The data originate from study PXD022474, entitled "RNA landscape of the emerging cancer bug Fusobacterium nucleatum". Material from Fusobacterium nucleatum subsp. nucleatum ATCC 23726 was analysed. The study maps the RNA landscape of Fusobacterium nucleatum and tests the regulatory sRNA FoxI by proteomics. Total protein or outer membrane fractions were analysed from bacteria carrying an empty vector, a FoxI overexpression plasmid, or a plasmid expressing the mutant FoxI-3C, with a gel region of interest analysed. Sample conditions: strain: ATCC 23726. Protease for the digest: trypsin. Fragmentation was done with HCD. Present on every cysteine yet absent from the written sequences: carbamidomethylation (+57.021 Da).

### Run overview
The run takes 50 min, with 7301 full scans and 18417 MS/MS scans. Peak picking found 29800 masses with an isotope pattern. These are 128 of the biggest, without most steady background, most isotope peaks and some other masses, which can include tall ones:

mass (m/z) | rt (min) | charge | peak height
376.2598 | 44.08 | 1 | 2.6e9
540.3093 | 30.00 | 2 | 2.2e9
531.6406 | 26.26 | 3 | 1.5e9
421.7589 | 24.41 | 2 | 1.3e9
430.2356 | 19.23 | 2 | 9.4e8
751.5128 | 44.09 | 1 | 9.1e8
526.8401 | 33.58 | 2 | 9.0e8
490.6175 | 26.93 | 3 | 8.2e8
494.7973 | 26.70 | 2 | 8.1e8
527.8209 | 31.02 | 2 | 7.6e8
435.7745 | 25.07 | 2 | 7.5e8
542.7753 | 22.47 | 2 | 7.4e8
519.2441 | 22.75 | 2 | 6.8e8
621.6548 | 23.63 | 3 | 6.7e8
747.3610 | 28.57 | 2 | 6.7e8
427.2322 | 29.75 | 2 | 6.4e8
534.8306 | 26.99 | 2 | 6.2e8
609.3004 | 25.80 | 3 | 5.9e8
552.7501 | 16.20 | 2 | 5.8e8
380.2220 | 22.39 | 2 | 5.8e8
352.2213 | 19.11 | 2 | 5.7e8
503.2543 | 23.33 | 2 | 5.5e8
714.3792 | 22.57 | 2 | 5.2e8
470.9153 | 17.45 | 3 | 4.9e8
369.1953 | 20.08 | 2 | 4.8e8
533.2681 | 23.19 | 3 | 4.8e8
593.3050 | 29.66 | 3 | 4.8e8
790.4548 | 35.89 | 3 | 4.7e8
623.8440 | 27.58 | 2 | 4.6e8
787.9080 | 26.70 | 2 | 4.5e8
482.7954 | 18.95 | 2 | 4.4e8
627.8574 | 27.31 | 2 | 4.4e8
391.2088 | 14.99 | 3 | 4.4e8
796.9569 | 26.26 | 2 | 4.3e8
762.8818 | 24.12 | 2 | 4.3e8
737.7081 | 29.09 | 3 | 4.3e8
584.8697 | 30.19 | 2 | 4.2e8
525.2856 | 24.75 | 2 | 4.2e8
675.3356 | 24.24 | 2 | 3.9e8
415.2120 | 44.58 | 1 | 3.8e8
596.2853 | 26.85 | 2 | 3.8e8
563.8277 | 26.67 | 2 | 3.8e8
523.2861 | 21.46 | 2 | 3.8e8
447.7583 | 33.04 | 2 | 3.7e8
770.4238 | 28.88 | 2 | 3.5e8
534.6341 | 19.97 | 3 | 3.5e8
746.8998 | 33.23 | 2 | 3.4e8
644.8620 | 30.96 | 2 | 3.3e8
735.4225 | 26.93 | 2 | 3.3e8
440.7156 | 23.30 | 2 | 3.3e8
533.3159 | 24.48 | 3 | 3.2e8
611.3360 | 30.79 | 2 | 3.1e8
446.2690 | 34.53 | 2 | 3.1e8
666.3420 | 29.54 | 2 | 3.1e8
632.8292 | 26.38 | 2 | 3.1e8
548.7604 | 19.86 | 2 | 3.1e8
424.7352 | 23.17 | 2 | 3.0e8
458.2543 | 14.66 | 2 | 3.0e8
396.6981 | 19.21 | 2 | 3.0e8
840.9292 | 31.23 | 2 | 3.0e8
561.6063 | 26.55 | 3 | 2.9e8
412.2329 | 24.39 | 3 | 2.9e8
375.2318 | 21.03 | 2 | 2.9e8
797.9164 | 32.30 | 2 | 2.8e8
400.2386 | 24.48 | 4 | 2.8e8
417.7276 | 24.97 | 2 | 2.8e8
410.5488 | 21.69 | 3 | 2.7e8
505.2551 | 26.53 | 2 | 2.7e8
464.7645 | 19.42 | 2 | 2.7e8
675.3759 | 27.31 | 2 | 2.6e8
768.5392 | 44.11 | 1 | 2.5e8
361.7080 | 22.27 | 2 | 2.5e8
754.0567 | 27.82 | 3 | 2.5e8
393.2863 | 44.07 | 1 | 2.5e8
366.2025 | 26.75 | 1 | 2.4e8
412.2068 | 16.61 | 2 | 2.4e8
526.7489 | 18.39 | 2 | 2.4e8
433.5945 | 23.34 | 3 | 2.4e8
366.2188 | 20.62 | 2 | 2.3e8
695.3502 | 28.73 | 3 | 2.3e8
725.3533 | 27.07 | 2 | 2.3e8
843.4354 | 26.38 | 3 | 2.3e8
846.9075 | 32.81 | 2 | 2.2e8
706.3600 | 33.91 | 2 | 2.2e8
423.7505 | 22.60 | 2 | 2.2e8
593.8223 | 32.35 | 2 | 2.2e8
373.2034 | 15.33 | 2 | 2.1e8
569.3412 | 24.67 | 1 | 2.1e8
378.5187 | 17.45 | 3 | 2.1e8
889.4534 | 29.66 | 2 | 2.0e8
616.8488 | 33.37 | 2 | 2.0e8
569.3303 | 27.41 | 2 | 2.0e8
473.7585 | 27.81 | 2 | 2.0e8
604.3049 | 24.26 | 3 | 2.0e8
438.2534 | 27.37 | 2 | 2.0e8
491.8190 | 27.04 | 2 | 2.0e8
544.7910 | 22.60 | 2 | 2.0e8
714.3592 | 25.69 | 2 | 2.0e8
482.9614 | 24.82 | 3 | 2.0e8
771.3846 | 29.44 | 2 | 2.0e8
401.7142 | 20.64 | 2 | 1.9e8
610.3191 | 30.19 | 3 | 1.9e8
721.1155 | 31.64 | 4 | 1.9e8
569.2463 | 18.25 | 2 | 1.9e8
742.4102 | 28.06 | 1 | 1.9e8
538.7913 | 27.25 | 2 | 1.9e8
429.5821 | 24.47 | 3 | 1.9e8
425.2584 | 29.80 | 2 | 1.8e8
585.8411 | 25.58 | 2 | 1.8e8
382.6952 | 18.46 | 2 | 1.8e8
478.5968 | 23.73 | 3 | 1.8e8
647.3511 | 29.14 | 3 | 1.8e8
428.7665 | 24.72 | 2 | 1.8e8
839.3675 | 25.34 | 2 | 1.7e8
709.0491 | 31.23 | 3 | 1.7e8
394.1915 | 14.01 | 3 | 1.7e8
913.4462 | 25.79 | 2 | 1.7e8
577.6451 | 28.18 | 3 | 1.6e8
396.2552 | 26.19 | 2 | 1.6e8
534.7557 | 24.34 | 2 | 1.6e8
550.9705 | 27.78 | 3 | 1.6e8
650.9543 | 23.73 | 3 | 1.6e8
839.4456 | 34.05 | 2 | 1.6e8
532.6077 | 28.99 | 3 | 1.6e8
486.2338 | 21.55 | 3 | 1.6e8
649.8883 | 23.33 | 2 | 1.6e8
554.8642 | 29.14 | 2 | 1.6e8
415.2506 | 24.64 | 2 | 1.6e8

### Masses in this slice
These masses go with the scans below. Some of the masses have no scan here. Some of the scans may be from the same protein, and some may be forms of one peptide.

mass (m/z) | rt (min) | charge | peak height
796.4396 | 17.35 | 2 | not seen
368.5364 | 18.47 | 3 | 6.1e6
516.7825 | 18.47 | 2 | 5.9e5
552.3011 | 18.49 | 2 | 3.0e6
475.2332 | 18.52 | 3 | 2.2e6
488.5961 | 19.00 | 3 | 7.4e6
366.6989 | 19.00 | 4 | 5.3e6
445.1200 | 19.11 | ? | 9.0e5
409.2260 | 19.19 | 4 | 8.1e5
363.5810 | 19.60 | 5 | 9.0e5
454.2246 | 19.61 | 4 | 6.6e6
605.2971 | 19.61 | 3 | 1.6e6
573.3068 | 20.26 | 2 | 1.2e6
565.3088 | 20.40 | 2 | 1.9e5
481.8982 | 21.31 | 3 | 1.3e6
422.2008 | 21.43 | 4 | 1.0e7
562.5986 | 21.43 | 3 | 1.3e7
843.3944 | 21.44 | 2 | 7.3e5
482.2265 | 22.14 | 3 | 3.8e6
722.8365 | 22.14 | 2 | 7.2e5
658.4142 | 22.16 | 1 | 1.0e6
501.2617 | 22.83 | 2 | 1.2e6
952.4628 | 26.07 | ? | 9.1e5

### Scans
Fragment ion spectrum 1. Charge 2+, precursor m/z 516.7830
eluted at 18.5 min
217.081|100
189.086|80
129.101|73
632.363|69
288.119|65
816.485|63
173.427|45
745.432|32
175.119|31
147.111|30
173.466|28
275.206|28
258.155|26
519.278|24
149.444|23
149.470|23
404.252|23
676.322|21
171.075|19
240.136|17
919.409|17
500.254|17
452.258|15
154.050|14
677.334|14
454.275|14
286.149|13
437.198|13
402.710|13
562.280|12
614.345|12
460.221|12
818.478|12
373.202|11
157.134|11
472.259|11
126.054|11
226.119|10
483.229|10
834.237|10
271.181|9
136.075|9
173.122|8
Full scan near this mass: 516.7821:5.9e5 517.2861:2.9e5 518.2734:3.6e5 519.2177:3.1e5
Top candidate: SEAIIDEKK (confidence 99%)
Protein: Multifunctional fusion protein (msrB, D5RDT2)
Assignments:
147.111  y1
275.206  y2
404.252  y3
519.278  y4
632.363  y5
745.432  y6
816.485  y7
217.081  b2
288.119  b3
129.101  y1-H2O
614.345  y5-H2O
189.086  a2

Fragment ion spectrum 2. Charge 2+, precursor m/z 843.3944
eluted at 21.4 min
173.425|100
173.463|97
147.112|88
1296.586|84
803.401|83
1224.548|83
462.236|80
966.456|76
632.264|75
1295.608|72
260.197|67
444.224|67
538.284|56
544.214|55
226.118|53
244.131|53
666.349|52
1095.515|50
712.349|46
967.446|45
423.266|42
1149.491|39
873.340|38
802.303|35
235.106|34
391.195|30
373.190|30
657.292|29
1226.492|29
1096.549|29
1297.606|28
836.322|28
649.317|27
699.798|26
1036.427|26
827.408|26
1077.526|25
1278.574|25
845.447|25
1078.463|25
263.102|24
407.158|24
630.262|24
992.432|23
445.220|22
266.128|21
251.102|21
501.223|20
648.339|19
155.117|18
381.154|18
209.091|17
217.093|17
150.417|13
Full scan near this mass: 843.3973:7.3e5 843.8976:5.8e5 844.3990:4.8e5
Top candidate: FDKAEEYHQDYLK (confidence 99%)
Protein: Multifunctional fusion protein (msrB, D5RDT2)
Assignments:
147.112  y1
260.197  y2
423.266  y3
538.284  y4
666.349  y5
803.401  y6
966.456  y7
1095.515  y8
1224.548  y9
1295.608  y10
712.349  y11(2+)
263.102  b2
391.195  b3
462.236  b4
632.264  b10(2+)
648.339  y5-H2O
649.317  y5-NH3
1078.463  y8-NH3
1278.574  y10-NH3
373.190  b3-H2O
444.224  b4-H2O
235.106  a2
244.131  int(DK)
381.154  int(HQD)
407.158  int(QDY)
544.214  int(YHQD)

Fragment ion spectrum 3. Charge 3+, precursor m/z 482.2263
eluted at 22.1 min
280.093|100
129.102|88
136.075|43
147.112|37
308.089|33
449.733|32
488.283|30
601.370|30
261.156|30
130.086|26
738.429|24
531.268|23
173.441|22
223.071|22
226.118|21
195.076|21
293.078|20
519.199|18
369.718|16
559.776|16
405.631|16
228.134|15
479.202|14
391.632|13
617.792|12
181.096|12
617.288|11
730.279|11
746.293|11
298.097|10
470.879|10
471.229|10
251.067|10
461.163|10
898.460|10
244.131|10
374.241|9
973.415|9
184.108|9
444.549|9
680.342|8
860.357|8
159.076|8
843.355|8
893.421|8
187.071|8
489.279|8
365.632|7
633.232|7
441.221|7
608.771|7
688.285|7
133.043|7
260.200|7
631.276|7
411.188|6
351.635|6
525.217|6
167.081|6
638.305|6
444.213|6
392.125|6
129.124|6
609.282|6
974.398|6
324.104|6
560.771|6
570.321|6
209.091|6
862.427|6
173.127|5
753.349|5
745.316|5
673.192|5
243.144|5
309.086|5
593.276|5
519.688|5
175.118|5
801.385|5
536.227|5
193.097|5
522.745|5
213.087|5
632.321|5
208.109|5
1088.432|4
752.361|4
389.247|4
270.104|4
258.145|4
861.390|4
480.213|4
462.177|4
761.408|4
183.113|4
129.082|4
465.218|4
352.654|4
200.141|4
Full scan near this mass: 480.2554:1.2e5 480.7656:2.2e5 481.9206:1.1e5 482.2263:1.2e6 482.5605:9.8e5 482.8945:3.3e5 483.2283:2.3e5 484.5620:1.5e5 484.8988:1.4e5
Top candidate: NPN(deam)GYCHINLNK (confidence 90%) / N(deam)PNGYCHINLNK (confidence 5%)
Protein: Multifunctional fusion protein (msrB, D5RDT2)
Assignments for the first candidate:
147.112  y1
261.156  y2
374.241  y3
488.283  y4
601.370  y5
738.429  y6
369.718  y6(2+)
898.460  y7
449.733  y7(2+)
531.268  y8(2+)
559.776  y9(2+)
617.288  y10(2+)
444.213  y11(3+)
479.202  b8(2+)
129.102  y1-H2O
130.086  y1-NH3
243.144  y2-H2O
244.131  y2-NH3
441.221  y7-NH3(2+)
608.771  y10-NH3(2+)
195.076  b2-NH3
184.108  a2
461.163  int(YCH)
133.043  C(cam) immonium
136.075  Y immonium
444.549  y11(3+) M+1
617.792  y10(2+) M+1

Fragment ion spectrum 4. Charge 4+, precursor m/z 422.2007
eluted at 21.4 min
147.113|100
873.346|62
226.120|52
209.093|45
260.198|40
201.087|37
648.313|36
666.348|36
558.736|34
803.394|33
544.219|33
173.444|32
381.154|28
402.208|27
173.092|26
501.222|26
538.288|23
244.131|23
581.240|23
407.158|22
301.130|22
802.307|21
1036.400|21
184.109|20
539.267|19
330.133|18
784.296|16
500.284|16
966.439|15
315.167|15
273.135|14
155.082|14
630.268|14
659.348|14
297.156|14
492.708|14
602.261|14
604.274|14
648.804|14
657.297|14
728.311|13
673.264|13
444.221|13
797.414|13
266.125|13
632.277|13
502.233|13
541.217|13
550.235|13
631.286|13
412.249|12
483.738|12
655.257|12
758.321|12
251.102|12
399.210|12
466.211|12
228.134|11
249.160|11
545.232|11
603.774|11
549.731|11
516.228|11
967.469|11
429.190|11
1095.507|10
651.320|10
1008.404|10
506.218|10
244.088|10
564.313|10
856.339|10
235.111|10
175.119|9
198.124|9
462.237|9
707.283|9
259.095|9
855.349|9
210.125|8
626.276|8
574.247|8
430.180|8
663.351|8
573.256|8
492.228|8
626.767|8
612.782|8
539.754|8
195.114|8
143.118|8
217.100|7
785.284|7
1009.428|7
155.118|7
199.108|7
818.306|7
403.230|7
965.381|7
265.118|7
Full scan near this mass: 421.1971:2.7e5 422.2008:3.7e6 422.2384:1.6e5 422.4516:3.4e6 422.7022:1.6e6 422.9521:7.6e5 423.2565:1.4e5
Same neutral mass as scan 2, at another charge and at about the same time. Shared peaks include that scan's b4, b10(2+), y1, y2, y4, y5 and y8.
Top candidate: FDKAEEYHQDYLK (confidence 99%)
Protein: Multifunctional fusion protein (msrB, D5RDT2)
Assignments:
147.113  y1
260.198  y2
538.288  y4
666.348  y5
402.208  y6(2+)
483.738  y7(2+)
1095.507  y8
612.782  y9(2+)
462.237  b4
632.277  b10(2+)
539.754  y8-NH3(2+)
603.774  y9-H2O(2+)
604.274  y9-NH3(2+)
444.221  b4-H2O
574.247  b5-NH3
235.111  a2
315.167  int(DKA)
330.133  int(AEE)
381.154  int(HQD)
407.158  int(QDY)
429.190  int(YHQ)
544.219  int(YHQD)

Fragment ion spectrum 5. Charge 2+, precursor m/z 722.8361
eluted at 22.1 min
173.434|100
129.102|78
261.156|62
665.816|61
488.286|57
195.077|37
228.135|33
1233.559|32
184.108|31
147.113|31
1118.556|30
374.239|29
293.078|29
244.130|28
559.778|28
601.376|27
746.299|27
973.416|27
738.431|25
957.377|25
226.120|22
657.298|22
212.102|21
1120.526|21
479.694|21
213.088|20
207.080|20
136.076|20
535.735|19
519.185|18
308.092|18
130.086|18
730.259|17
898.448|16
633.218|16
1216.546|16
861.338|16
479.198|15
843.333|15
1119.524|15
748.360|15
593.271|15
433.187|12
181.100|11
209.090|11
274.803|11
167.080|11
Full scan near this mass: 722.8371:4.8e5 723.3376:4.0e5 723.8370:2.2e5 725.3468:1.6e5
The same neutral mass as scan 3, at another charge and at about the same time. Recurring here: scan 3's y1, y2, y3, y4, y5, y6, y7 and y9(2+).
Top candidate: NPN(deam)GYCHINLNK (confidence 90%)
Protein: Multifunctional fusion protein (msrB, D5RDT2)
Assignments:
147.113  y1
261.156  y2
374.239  y3
488.286  y4
601.376  y5
738.431  y6
898.448  y7
1118.556  y9
559.778  y9(2+)
1233.559  y10
665.816  y11(2+)
212.102  b2
957.377  b8
479.198  b8(2+)
129.102  y1-H2O
130.086  y1-NH3
244.130  y2-NH3
1216.546  y10-NH3
657.298  y11-NH3(2+)
195.077  b2-NH3
184.108  a2
213.088  int(PN(deam))
228.135  int(IN)
730.259  int(PN(deam)GYCH)
136.076  Y immonium

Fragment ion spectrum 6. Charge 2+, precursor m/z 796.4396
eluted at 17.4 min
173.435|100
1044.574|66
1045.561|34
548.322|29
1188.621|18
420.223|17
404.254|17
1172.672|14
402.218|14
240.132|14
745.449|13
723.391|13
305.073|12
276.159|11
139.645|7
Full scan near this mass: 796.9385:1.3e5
Top candidate: KYQKPSDEVLKEK (confidence 99%)
Protein: Multifunctional fusion protein (msrB, D5RDT2)
Assignments:
276.159  y2
404.254  y3
745.449  y6
1044.574  y9
1172.672  y10
420.223  b3
548.322  b4
1188.621  b10
723.391  b12(2+)
402.218  b3-H2O

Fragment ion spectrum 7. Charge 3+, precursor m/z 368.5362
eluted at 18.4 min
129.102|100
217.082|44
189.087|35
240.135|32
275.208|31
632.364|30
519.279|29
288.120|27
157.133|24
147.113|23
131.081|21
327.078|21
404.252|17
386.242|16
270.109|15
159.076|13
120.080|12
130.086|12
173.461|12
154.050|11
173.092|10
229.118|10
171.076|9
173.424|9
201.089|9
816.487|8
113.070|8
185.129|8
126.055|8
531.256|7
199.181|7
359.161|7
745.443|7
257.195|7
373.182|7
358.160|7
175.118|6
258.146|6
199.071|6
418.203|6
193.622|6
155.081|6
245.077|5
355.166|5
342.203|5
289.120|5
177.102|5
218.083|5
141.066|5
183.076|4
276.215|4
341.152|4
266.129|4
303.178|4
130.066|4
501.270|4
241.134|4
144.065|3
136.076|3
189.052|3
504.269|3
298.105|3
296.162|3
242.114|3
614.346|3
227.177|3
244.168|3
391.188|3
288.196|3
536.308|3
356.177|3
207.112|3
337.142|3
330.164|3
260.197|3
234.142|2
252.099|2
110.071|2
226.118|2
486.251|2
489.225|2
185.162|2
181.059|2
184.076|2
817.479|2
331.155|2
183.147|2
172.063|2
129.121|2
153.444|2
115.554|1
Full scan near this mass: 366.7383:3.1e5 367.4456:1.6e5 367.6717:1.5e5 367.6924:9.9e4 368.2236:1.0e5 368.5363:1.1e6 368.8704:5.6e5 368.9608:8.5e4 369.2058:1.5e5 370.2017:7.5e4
Compared with scan 1, the neutral mass is about 71.04 Da heavier. The two peak together, so the shorter may have broken off the longer in the ion source. Recurring here: that scan's y1, y2, y3, y4, y5, y6 and y7. Shifted by that mass: that scan's b2 to 288.120 (b3 here), b3 to 359.161 (b4 here).
Top candidate: ASEAIIDEKK (confidence 99%)
Protein: Multifunctional fusion protein (msrB, D5RDT2)
Assignments:
147.113  y1
275.208  y2
404.252  y3
519.279  y4
632.364  y5
745.443  y6
816.487  y7
159.076  b2
288.120  b3
359.161  b4
129.102  y1-H2O
130.086  y1-NH3
257.195  y2-H2O
386.242  y3-H2O
193.622  y3-H2O(2+)
501.270  y4-H2O
614.346  y5-H2O
141.066  b2-H2O
270.109  b3-H2O
341.152  b4-H2O
131.081  a2
342.203  int(IID)
358.160  int(IDE)

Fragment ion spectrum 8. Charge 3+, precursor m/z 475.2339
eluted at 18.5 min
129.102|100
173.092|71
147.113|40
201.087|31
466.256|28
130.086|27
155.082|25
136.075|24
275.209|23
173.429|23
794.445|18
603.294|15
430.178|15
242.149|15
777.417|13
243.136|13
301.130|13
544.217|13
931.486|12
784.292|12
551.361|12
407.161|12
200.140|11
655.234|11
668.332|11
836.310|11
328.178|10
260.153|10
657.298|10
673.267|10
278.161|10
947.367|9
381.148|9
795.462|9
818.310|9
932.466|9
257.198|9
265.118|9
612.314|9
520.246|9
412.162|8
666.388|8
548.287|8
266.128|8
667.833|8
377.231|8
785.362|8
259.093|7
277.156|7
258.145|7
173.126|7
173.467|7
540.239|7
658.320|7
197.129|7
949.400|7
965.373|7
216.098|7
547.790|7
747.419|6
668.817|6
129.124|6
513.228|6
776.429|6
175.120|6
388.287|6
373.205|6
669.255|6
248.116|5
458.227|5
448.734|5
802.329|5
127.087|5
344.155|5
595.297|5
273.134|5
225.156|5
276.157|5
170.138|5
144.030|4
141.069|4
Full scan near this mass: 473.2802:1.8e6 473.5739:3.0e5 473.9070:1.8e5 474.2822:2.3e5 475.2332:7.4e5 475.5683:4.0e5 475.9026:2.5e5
Top candidate: AEEYHQDYLKK (confidence 99%)
Protein: Multifunctional fusion protein (msrB, D5RDT2)
Assignments:
147.113  y1
275.209  y2
388.287  y3
551.361  y4
666.388  y5
794.445  y6
931.486  y7
466.256  y7(2+)
547.790  y8(2+)
612.314  y9(2+)
201.087  b2
129.102  y1-H2O
130.086  y1-NH3
257.198  y2-H2O
776.429  y6-H2O
777.417  y6-NH3
603.294  y9-H2O(2+)
667.833  y10-H2O(2+)
173.092  a2
407.161  int(QDY)
520.246  int(QDYL)
544.217  int(YHQD)
136.075  Y immonium
548.287  y8(2+) M+1
668.332  y10-H2O(2+) M+1

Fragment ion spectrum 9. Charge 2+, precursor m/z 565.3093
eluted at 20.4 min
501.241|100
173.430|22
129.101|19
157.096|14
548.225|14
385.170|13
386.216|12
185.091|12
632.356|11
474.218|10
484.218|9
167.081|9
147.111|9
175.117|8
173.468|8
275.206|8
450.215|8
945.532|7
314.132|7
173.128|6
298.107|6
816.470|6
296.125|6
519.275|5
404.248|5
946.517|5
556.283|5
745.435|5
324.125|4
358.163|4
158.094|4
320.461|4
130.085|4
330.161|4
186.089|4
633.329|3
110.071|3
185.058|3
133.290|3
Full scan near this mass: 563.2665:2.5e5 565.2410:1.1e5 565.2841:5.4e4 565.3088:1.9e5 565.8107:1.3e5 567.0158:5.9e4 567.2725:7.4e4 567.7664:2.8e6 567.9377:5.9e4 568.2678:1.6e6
Relative to scan 7, the neutral mass is about 26.02 Da heavier. Recurring here: scan 7's y1, y2, y3, y4, y5, y6 and y7. Shifted by that mass: scan 7's b2 to 185.091, b3 to 314.132, b4 to 385.170.
Top candidate: (+26)-ASEAIIDEKK (confidence 85%) / another sequence or form (confidence 15%)
Protein: Multifunctional fusion protein (msrB, D5RDT2)
Assignments:
147.111  y1
275.206  y2
404.248  y3
519.275  y4
632.356  y5
745.435  y6
816.470  y7
945.532  y8
185.091  b2
314.132  b3
385.170  b4
129.101  y1-H2O
130.085  y1-NH3
167.081  b2-H2O
296.125  b3-H2O
157.096  a2

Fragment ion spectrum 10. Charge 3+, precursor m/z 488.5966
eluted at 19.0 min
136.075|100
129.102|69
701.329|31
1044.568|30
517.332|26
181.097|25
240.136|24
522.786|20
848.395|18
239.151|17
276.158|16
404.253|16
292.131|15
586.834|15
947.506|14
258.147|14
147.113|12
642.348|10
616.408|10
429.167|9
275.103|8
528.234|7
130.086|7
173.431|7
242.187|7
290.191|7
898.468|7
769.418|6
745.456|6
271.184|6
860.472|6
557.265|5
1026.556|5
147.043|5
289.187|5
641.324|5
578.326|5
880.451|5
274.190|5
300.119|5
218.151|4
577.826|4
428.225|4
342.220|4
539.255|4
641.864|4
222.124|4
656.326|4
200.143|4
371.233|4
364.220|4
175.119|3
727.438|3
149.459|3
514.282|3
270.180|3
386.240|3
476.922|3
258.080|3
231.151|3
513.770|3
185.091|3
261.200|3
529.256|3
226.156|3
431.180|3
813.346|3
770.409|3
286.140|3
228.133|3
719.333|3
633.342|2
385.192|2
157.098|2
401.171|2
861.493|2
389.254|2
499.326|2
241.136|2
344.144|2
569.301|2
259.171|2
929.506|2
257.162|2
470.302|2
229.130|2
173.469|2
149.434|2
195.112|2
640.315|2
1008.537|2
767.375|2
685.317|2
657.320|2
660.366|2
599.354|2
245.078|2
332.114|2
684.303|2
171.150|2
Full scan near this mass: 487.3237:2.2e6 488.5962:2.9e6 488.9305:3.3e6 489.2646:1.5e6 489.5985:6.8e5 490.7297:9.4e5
Compared with scan 6, this peptide measures about 128.10 Da lighter. The peaks in common include that scan's y2, y3, y6 and y9. Shifted by that mass: scan 6's b3 to 292.131 (b2 here).
Top candidate: YQKPSDEVLKEK (confidence 99%)
Protein: Multifunctional fusion protein (msrB, D5RDT2)
Assignments:
147.113  y1
276.158  y2
404.253  y3
517.332  y4
259.171  y4(2+)
616.408  y5
745.456  y6
860.472  y7
947.506  y8
1044.568  y9
522.786  y9(2+)
586.834  y10(2+)
292.131  b2
719.333  b6
848.395  b7
129.102  y1-H2O
130.086  y1-NH3
258.147  y2-H2O
386.240  y3-H2O
499.326  y4-H2O
727.438  y6-H2O
364.220  y6-H2O(2+)
929.506  y8-H2O
1026.556  y9-H2O
513.770  y9-H2O(2+)
514.282  y9-NH3(2+)
577.826  y10-H2O(2+)
578.326  y10-NH3(2+)
641.864  y11-H2O(2+)
642.348  y11-NH3(2+)
275.103  b2-NH3
701.329  b6-H2O
226.156  int(KP)
242.187  int(LK)
245.078  int(DE)
257.162  int(QK)
300.119  int(PSD)
332.114  int(SDE)
371.233  int(LKE)
429.167  int(PSDE)
431.180  int(SDEV)
470.302  int(EVLK)
528.234  int(PSDEV)
136.075  Y immonium

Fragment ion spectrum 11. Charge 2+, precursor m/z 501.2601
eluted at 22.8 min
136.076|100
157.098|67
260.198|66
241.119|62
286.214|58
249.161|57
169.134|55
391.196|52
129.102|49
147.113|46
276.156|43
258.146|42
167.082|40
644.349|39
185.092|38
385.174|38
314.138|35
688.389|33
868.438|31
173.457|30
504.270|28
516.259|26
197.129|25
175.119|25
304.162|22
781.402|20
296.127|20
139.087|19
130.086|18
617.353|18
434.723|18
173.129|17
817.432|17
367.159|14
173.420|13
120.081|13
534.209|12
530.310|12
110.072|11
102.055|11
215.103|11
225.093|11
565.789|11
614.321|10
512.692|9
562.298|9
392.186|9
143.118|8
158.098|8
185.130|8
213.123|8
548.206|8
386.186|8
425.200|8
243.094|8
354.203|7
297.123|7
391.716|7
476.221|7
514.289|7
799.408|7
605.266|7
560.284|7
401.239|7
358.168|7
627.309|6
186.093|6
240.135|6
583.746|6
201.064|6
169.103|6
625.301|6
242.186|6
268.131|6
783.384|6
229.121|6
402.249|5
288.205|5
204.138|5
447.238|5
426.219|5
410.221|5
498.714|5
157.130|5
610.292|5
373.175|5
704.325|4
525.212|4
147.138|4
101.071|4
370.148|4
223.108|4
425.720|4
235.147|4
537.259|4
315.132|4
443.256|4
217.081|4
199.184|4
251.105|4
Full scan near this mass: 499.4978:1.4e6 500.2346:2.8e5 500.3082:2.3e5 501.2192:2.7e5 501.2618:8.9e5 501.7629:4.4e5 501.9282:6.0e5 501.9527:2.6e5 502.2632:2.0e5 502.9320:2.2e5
Against scan 9, this peptide measures about 128.10 Da lighter. Shared peaks include that scan's b2, b3, b4 and y1. Shifted by that mass: that scan's y3 to 276.156 (y2 here), y5 to 504.270 (y4 here), y8 to 817.432 (y7 here).
Top candidate: (+26)-ASEAIIDEK (confidence 90%)
Protein: Multifunctional fusion protein (msrB, D5RDT2)
Assignments:
147.113  y1
276.156  y2
504.270  y4
617.353  y5
688.389  y6
817.432  y7
185.092  b2
314.138  b3
385.174  b4
129.102  y1-H2O
130.086  y1-NH3
258.146  y2-H2O
373.175  y3-H2O
167.082  b2-H2O
296.127  b3-H2O
367.159  b4-H2O
157.098  a2
102.055  E immonium

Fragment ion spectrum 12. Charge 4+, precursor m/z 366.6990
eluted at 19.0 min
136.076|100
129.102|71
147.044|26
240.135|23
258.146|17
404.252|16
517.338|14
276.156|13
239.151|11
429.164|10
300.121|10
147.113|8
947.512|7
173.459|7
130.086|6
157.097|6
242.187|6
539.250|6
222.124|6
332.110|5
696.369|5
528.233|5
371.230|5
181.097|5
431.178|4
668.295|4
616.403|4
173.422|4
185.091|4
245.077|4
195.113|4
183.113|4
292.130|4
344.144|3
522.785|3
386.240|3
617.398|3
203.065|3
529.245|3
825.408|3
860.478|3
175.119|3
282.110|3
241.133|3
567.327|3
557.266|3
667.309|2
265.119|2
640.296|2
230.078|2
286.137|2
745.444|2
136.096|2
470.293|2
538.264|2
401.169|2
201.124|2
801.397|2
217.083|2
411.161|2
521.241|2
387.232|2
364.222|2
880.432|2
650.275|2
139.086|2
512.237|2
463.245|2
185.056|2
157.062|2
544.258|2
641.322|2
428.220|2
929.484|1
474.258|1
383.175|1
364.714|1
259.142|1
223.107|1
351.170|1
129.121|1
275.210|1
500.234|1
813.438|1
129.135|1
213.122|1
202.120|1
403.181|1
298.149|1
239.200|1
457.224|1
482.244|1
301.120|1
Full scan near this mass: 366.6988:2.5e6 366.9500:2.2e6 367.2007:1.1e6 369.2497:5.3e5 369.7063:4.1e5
The same neutral mass as scan 10, at another charge and at about the same time. Recurring here: scan 10's y2, y3, y4, y5, y6, y7, y8 and y9(2+).
Top candidate: YQKPSDEVLKEK (confidence 99%)
Protein: Multifunctional fusion protein (msrB, D5RDT2)
Assignments:
147.113  y1
276.156  y2
404.252  y3
517.338  y4
616.403  y5
745.444  y6
860.478  y7
947.512  y8
474.258  y8(2+)
522.785  y9(2+)
292.130  b2
259.142  b4(2+)
129.102  y1-H2O
130.086  y1-NH3
258.146  y2-H2O
386.240  y3-H2O
364.222  y6-H2O(2+)
364.714  y6-NH3(2+)
929.484  y8-H2O
351.170  b6-H2O(2+)
282.110  int(PSD-H2O)
300.121  int(PSD)
332.110  int(SDE)
344.144  int(DEV)
371.230  int(LKE)
429.164  int(PSDE)
431.178  int(SDEV)
528.233  int(PSDEV)
136.076  Y immonium

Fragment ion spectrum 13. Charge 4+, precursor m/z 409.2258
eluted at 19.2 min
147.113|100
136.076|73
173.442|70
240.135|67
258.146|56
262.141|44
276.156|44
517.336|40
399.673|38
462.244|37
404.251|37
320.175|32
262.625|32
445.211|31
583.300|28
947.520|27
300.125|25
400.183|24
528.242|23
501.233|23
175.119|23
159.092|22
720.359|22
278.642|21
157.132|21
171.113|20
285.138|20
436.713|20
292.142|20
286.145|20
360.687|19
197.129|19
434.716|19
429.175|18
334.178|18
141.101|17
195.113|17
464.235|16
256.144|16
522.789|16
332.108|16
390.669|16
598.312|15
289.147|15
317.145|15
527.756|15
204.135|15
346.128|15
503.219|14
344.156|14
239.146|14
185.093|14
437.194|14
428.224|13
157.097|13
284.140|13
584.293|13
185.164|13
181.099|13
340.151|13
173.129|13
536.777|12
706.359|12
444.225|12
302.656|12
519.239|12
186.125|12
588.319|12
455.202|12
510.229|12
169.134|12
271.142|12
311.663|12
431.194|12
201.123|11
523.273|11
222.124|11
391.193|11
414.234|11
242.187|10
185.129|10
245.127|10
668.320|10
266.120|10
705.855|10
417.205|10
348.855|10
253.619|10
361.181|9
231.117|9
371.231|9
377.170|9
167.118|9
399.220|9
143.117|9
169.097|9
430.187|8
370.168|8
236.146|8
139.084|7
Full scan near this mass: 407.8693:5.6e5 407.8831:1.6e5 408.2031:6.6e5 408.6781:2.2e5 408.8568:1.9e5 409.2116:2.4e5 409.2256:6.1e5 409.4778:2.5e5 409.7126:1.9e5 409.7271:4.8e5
Relative to scan 6, the neutral mass is about 42.01 Da heavier. Shared peaks include that scan's y2 and y3. Moved by the same mass: scan 6's b3 to 462.244.
Top candidate: (ac)-KYQKPSDEVLKEK (confidence 90%)
Protein: Multifunctional fusion protein (msrB, D5RDT2)
Assignments:
147.113  y1
276.156  y2
404.251  y3
517.336  y4
947.520  y8
522.789  y9(2+)
348.855  y9(3+)
171.113  b1
334.178  b2
462.244  b3
258.146  y2-H2O
317.145  b2-NH3
444.225  b3-H2O
445.211  b3-NH3
436.713  b7-NH3(2+)
501.233  b8-NH3(2+)
143.117  a1
332.108  int(SDE)
371.231  int(LKE)
136.076  Y immonium

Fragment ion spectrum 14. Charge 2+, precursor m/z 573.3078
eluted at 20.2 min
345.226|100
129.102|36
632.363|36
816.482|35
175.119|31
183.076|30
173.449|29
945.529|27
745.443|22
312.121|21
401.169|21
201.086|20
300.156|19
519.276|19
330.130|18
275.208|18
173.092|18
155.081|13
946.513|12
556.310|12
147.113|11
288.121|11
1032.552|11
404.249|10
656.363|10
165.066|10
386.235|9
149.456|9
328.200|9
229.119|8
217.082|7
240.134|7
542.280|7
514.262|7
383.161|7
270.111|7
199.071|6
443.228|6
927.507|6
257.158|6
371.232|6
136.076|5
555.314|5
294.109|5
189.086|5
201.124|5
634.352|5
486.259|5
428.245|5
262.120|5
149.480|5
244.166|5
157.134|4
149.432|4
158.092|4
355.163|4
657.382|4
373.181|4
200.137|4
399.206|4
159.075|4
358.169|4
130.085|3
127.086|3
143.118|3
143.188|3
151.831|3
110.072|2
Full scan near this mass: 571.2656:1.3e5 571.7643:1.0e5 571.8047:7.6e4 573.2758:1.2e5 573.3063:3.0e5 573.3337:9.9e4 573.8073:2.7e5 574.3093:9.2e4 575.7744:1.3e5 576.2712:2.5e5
Against scan 7, this peptide measures about 42.01 Da heavier. The peaks in common include scan 7's y1, y2, y3, y4, y5, y6 and y7. Shifted by that mass: scan 7's b2 to 201.086, b3 to 330.130, b4 to 401.169.
Top candidate: (ac)-ASEAIIDEKK (confidence 85%) / another sequence or form (confidence 15%)
Protein: Multifunctional fusion protein (msrB, D5RDT2)
Assignments:
147.113  y1
275.208  y2
404.249  y3
519.276  y4
632.363  y5
745.443  y6
816.482  y7
945.529  y8
1032.552  y9
201.086  b2
330.130  b3
401.169  b4
129.102  y1-H2O
130.085  y1-NH3
386.235  y3-H2O
927.507  y8-H2O
183.076  b2-H2O
312.121  b3-H2O
383.161  b4-H2O
173.092  a2
189.086  int(SE-CO)
199.071  int(SE-H2O)
201.124  int(ID-CO)
217.082  int(SE)
229.119  int(ID)
288.121  int(SEA)
486.259  int(IDEK)

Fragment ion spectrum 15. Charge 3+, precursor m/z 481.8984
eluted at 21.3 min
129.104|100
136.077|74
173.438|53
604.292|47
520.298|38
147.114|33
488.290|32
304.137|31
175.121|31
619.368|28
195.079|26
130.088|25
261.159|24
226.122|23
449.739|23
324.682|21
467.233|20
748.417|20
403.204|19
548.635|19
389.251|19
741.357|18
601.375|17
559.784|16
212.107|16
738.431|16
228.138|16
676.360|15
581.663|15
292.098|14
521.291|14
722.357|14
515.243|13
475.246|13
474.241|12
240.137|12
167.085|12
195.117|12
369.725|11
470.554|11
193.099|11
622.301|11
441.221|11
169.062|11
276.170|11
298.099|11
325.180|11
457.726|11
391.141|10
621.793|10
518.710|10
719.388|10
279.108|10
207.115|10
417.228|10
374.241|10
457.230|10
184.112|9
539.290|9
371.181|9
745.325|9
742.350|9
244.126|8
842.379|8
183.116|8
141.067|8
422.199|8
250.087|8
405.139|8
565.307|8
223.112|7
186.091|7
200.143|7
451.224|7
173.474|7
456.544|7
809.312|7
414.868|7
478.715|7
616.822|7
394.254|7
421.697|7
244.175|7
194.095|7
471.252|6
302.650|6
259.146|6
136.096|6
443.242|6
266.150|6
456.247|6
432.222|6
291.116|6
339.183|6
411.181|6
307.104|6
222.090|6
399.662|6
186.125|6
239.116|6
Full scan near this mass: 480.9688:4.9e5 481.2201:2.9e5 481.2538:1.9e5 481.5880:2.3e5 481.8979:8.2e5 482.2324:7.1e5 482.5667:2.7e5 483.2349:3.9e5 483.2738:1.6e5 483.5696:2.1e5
Compared with scan 3, the neutral mass is about 0.98 Da lighter. Shared peaks include that scan's y2, y3, y4, y5, y6, y6(2+), y7(2+) and y9(2+). Moved by the same mass, divided by the ion's charge: scan 3's b8(2+) to 478.715.
Top candidate: NPNGYCHINLNK (confidence 99%)
Protein: Multifunctional fusion protein (msrB, D5RDT2)
Assignments:
147.114  y1
261.159  y2
374.241  y3
488.290  y4
601.375  y5
738.431  y6
369.725  y6(2+)
449.739  y7(2+)
559.784  y9(2+)
212.107  b2
478.715  b8(2+)
129.104  y1-H2O
130.088  y1-NH3
441.221  y7-NH3(2+)
194.095  b2-H2O
195.079  b2-NH3
184.112  a2
722.357  precursor(2+)
136.077  Y immonium

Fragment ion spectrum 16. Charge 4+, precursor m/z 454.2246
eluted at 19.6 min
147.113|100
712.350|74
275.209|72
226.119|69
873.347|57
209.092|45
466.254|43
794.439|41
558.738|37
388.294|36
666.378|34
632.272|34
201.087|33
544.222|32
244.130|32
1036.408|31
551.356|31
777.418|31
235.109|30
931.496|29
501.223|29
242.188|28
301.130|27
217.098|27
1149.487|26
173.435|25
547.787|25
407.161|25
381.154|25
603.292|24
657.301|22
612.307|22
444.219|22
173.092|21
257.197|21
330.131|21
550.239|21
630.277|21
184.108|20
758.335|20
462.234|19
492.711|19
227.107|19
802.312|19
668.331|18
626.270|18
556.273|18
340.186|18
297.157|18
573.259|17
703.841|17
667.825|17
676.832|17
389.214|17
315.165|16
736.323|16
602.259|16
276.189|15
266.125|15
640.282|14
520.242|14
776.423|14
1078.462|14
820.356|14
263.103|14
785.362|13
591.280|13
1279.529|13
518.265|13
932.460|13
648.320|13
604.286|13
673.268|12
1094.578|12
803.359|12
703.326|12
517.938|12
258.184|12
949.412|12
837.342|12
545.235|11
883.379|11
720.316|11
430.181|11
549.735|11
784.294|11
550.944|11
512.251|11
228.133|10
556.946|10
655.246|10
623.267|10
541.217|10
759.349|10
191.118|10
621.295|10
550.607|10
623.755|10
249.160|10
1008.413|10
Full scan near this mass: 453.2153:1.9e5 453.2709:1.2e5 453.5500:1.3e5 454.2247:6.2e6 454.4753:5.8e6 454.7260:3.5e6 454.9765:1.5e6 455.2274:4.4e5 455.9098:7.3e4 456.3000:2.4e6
Compared with scan 2, the neutral mass is about 128.10 Da heavier. Recurring here: scan 2's b2, b4, b10(2+) and y1. Shifted by that mass: scan 2's y2 to 388.294 (y3 here), y3 to 551.356 (y4 here), y4 to 666.378 (y5 here), y5 to 794.439 (y6 here), y6 to 931.496 (y7 here).
Top candidate: FDKAEEYHQDYLKK (confidence 99%)
Protein: Multifunctional fusion protein (msrB, D5RDT2)
Assignments:
147.113  y1
275.209  y2
388.294  y3
551.356  y4
666.378  y5
794.439  y6
931.496  y7
466.254  y7(2+)
1094.578  y8
547.787  y8(2+)
612.307  y9(2+)
676.832  y10(2+)
712.350  y11(2+)
517.938  y12(3+)
556.273  y13(3+)
263.103  b2
462.234  b4
591.280  b5
720.316  b6
883.379  b7
632.272  b10(2+)
257.197  y2-H2O
258.184  y2-NH3
776.423  y6-H2O
777.418  y6-NH3
389.214  y6-NH3(2+)
603.292  y9-H2O(2+)
667.825  y10-H2O(2+)
703.841  y11-NH3(2+)
444.219  b4-H2O
573.259  b5-H2O
623.267  b10-H2O(2+)
623.755  b10-NH3(2+)
235.109  a2
173.092  int(AE-CO)
201.087  int(AE)
242.188  int(LK)
244.130  int(DK)
266.125  int(HQ)
301.130  int(YH)
315.165  int(DKA)
330.131  int(AEE)
381.154  int(HQD)
520.242  int(QDYL)
668.331  y10-H2O(2+) M+1

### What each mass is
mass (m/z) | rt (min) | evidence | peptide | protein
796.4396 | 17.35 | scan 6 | KYQKPSDEVLKEK | msrB
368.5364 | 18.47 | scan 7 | ASEAIIDEKK | msrB
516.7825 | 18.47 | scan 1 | SEAIIDEKK | msrB
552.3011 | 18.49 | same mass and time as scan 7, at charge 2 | ASEAIIDEKK | msrB
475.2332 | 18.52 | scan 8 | AEEYHQDYLKK | msrB
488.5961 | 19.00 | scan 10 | YQKPSDEVLKEK | msrB
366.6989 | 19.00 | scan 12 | YQKPSDEVLKEK | msrB
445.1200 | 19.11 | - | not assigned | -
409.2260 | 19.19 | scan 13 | (ac)-KYQKPSDEVLKEK | msrB
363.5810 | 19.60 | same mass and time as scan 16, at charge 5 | FDKAEEYHQDYLKK | msrB
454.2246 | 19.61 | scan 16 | FDKAEEYHQDYLKK | msrB
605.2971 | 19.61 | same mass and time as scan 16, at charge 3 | FDKAEEYHQDYLKK | msrB
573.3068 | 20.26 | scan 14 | (ac)-ASEAIIDEKK | msrB
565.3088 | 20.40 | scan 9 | (+26)-ASEAIIDEKK | msrB
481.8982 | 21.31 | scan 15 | NPNGYCHINLNK | msrB
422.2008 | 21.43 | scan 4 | FDKAEEYHQDYLK | msrB
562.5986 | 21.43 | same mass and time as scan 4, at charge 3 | FDKAEEYHQDYLK | msrB
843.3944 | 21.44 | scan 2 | FDKAEEYHQDYLK | msrB
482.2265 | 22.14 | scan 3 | NPN(deam)GYCHINLNK (site uncertain) | msrB
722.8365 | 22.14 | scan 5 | NPN(deam)GYCHINLNK | msrB
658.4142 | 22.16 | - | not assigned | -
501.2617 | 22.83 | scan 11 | (+26)-ASEAIIDEK | msrB
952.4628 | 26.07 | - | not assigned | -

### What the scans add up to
- Scans 1, 2, 3, 4, 5, 6, 7, 8, 9, 10, 11, 12, 13, 14, 15 and 16: 9 peptides of Multifunctional fusion protein (msrB, D5RDT2). These scans cover residues 314-361 of its 494 residues.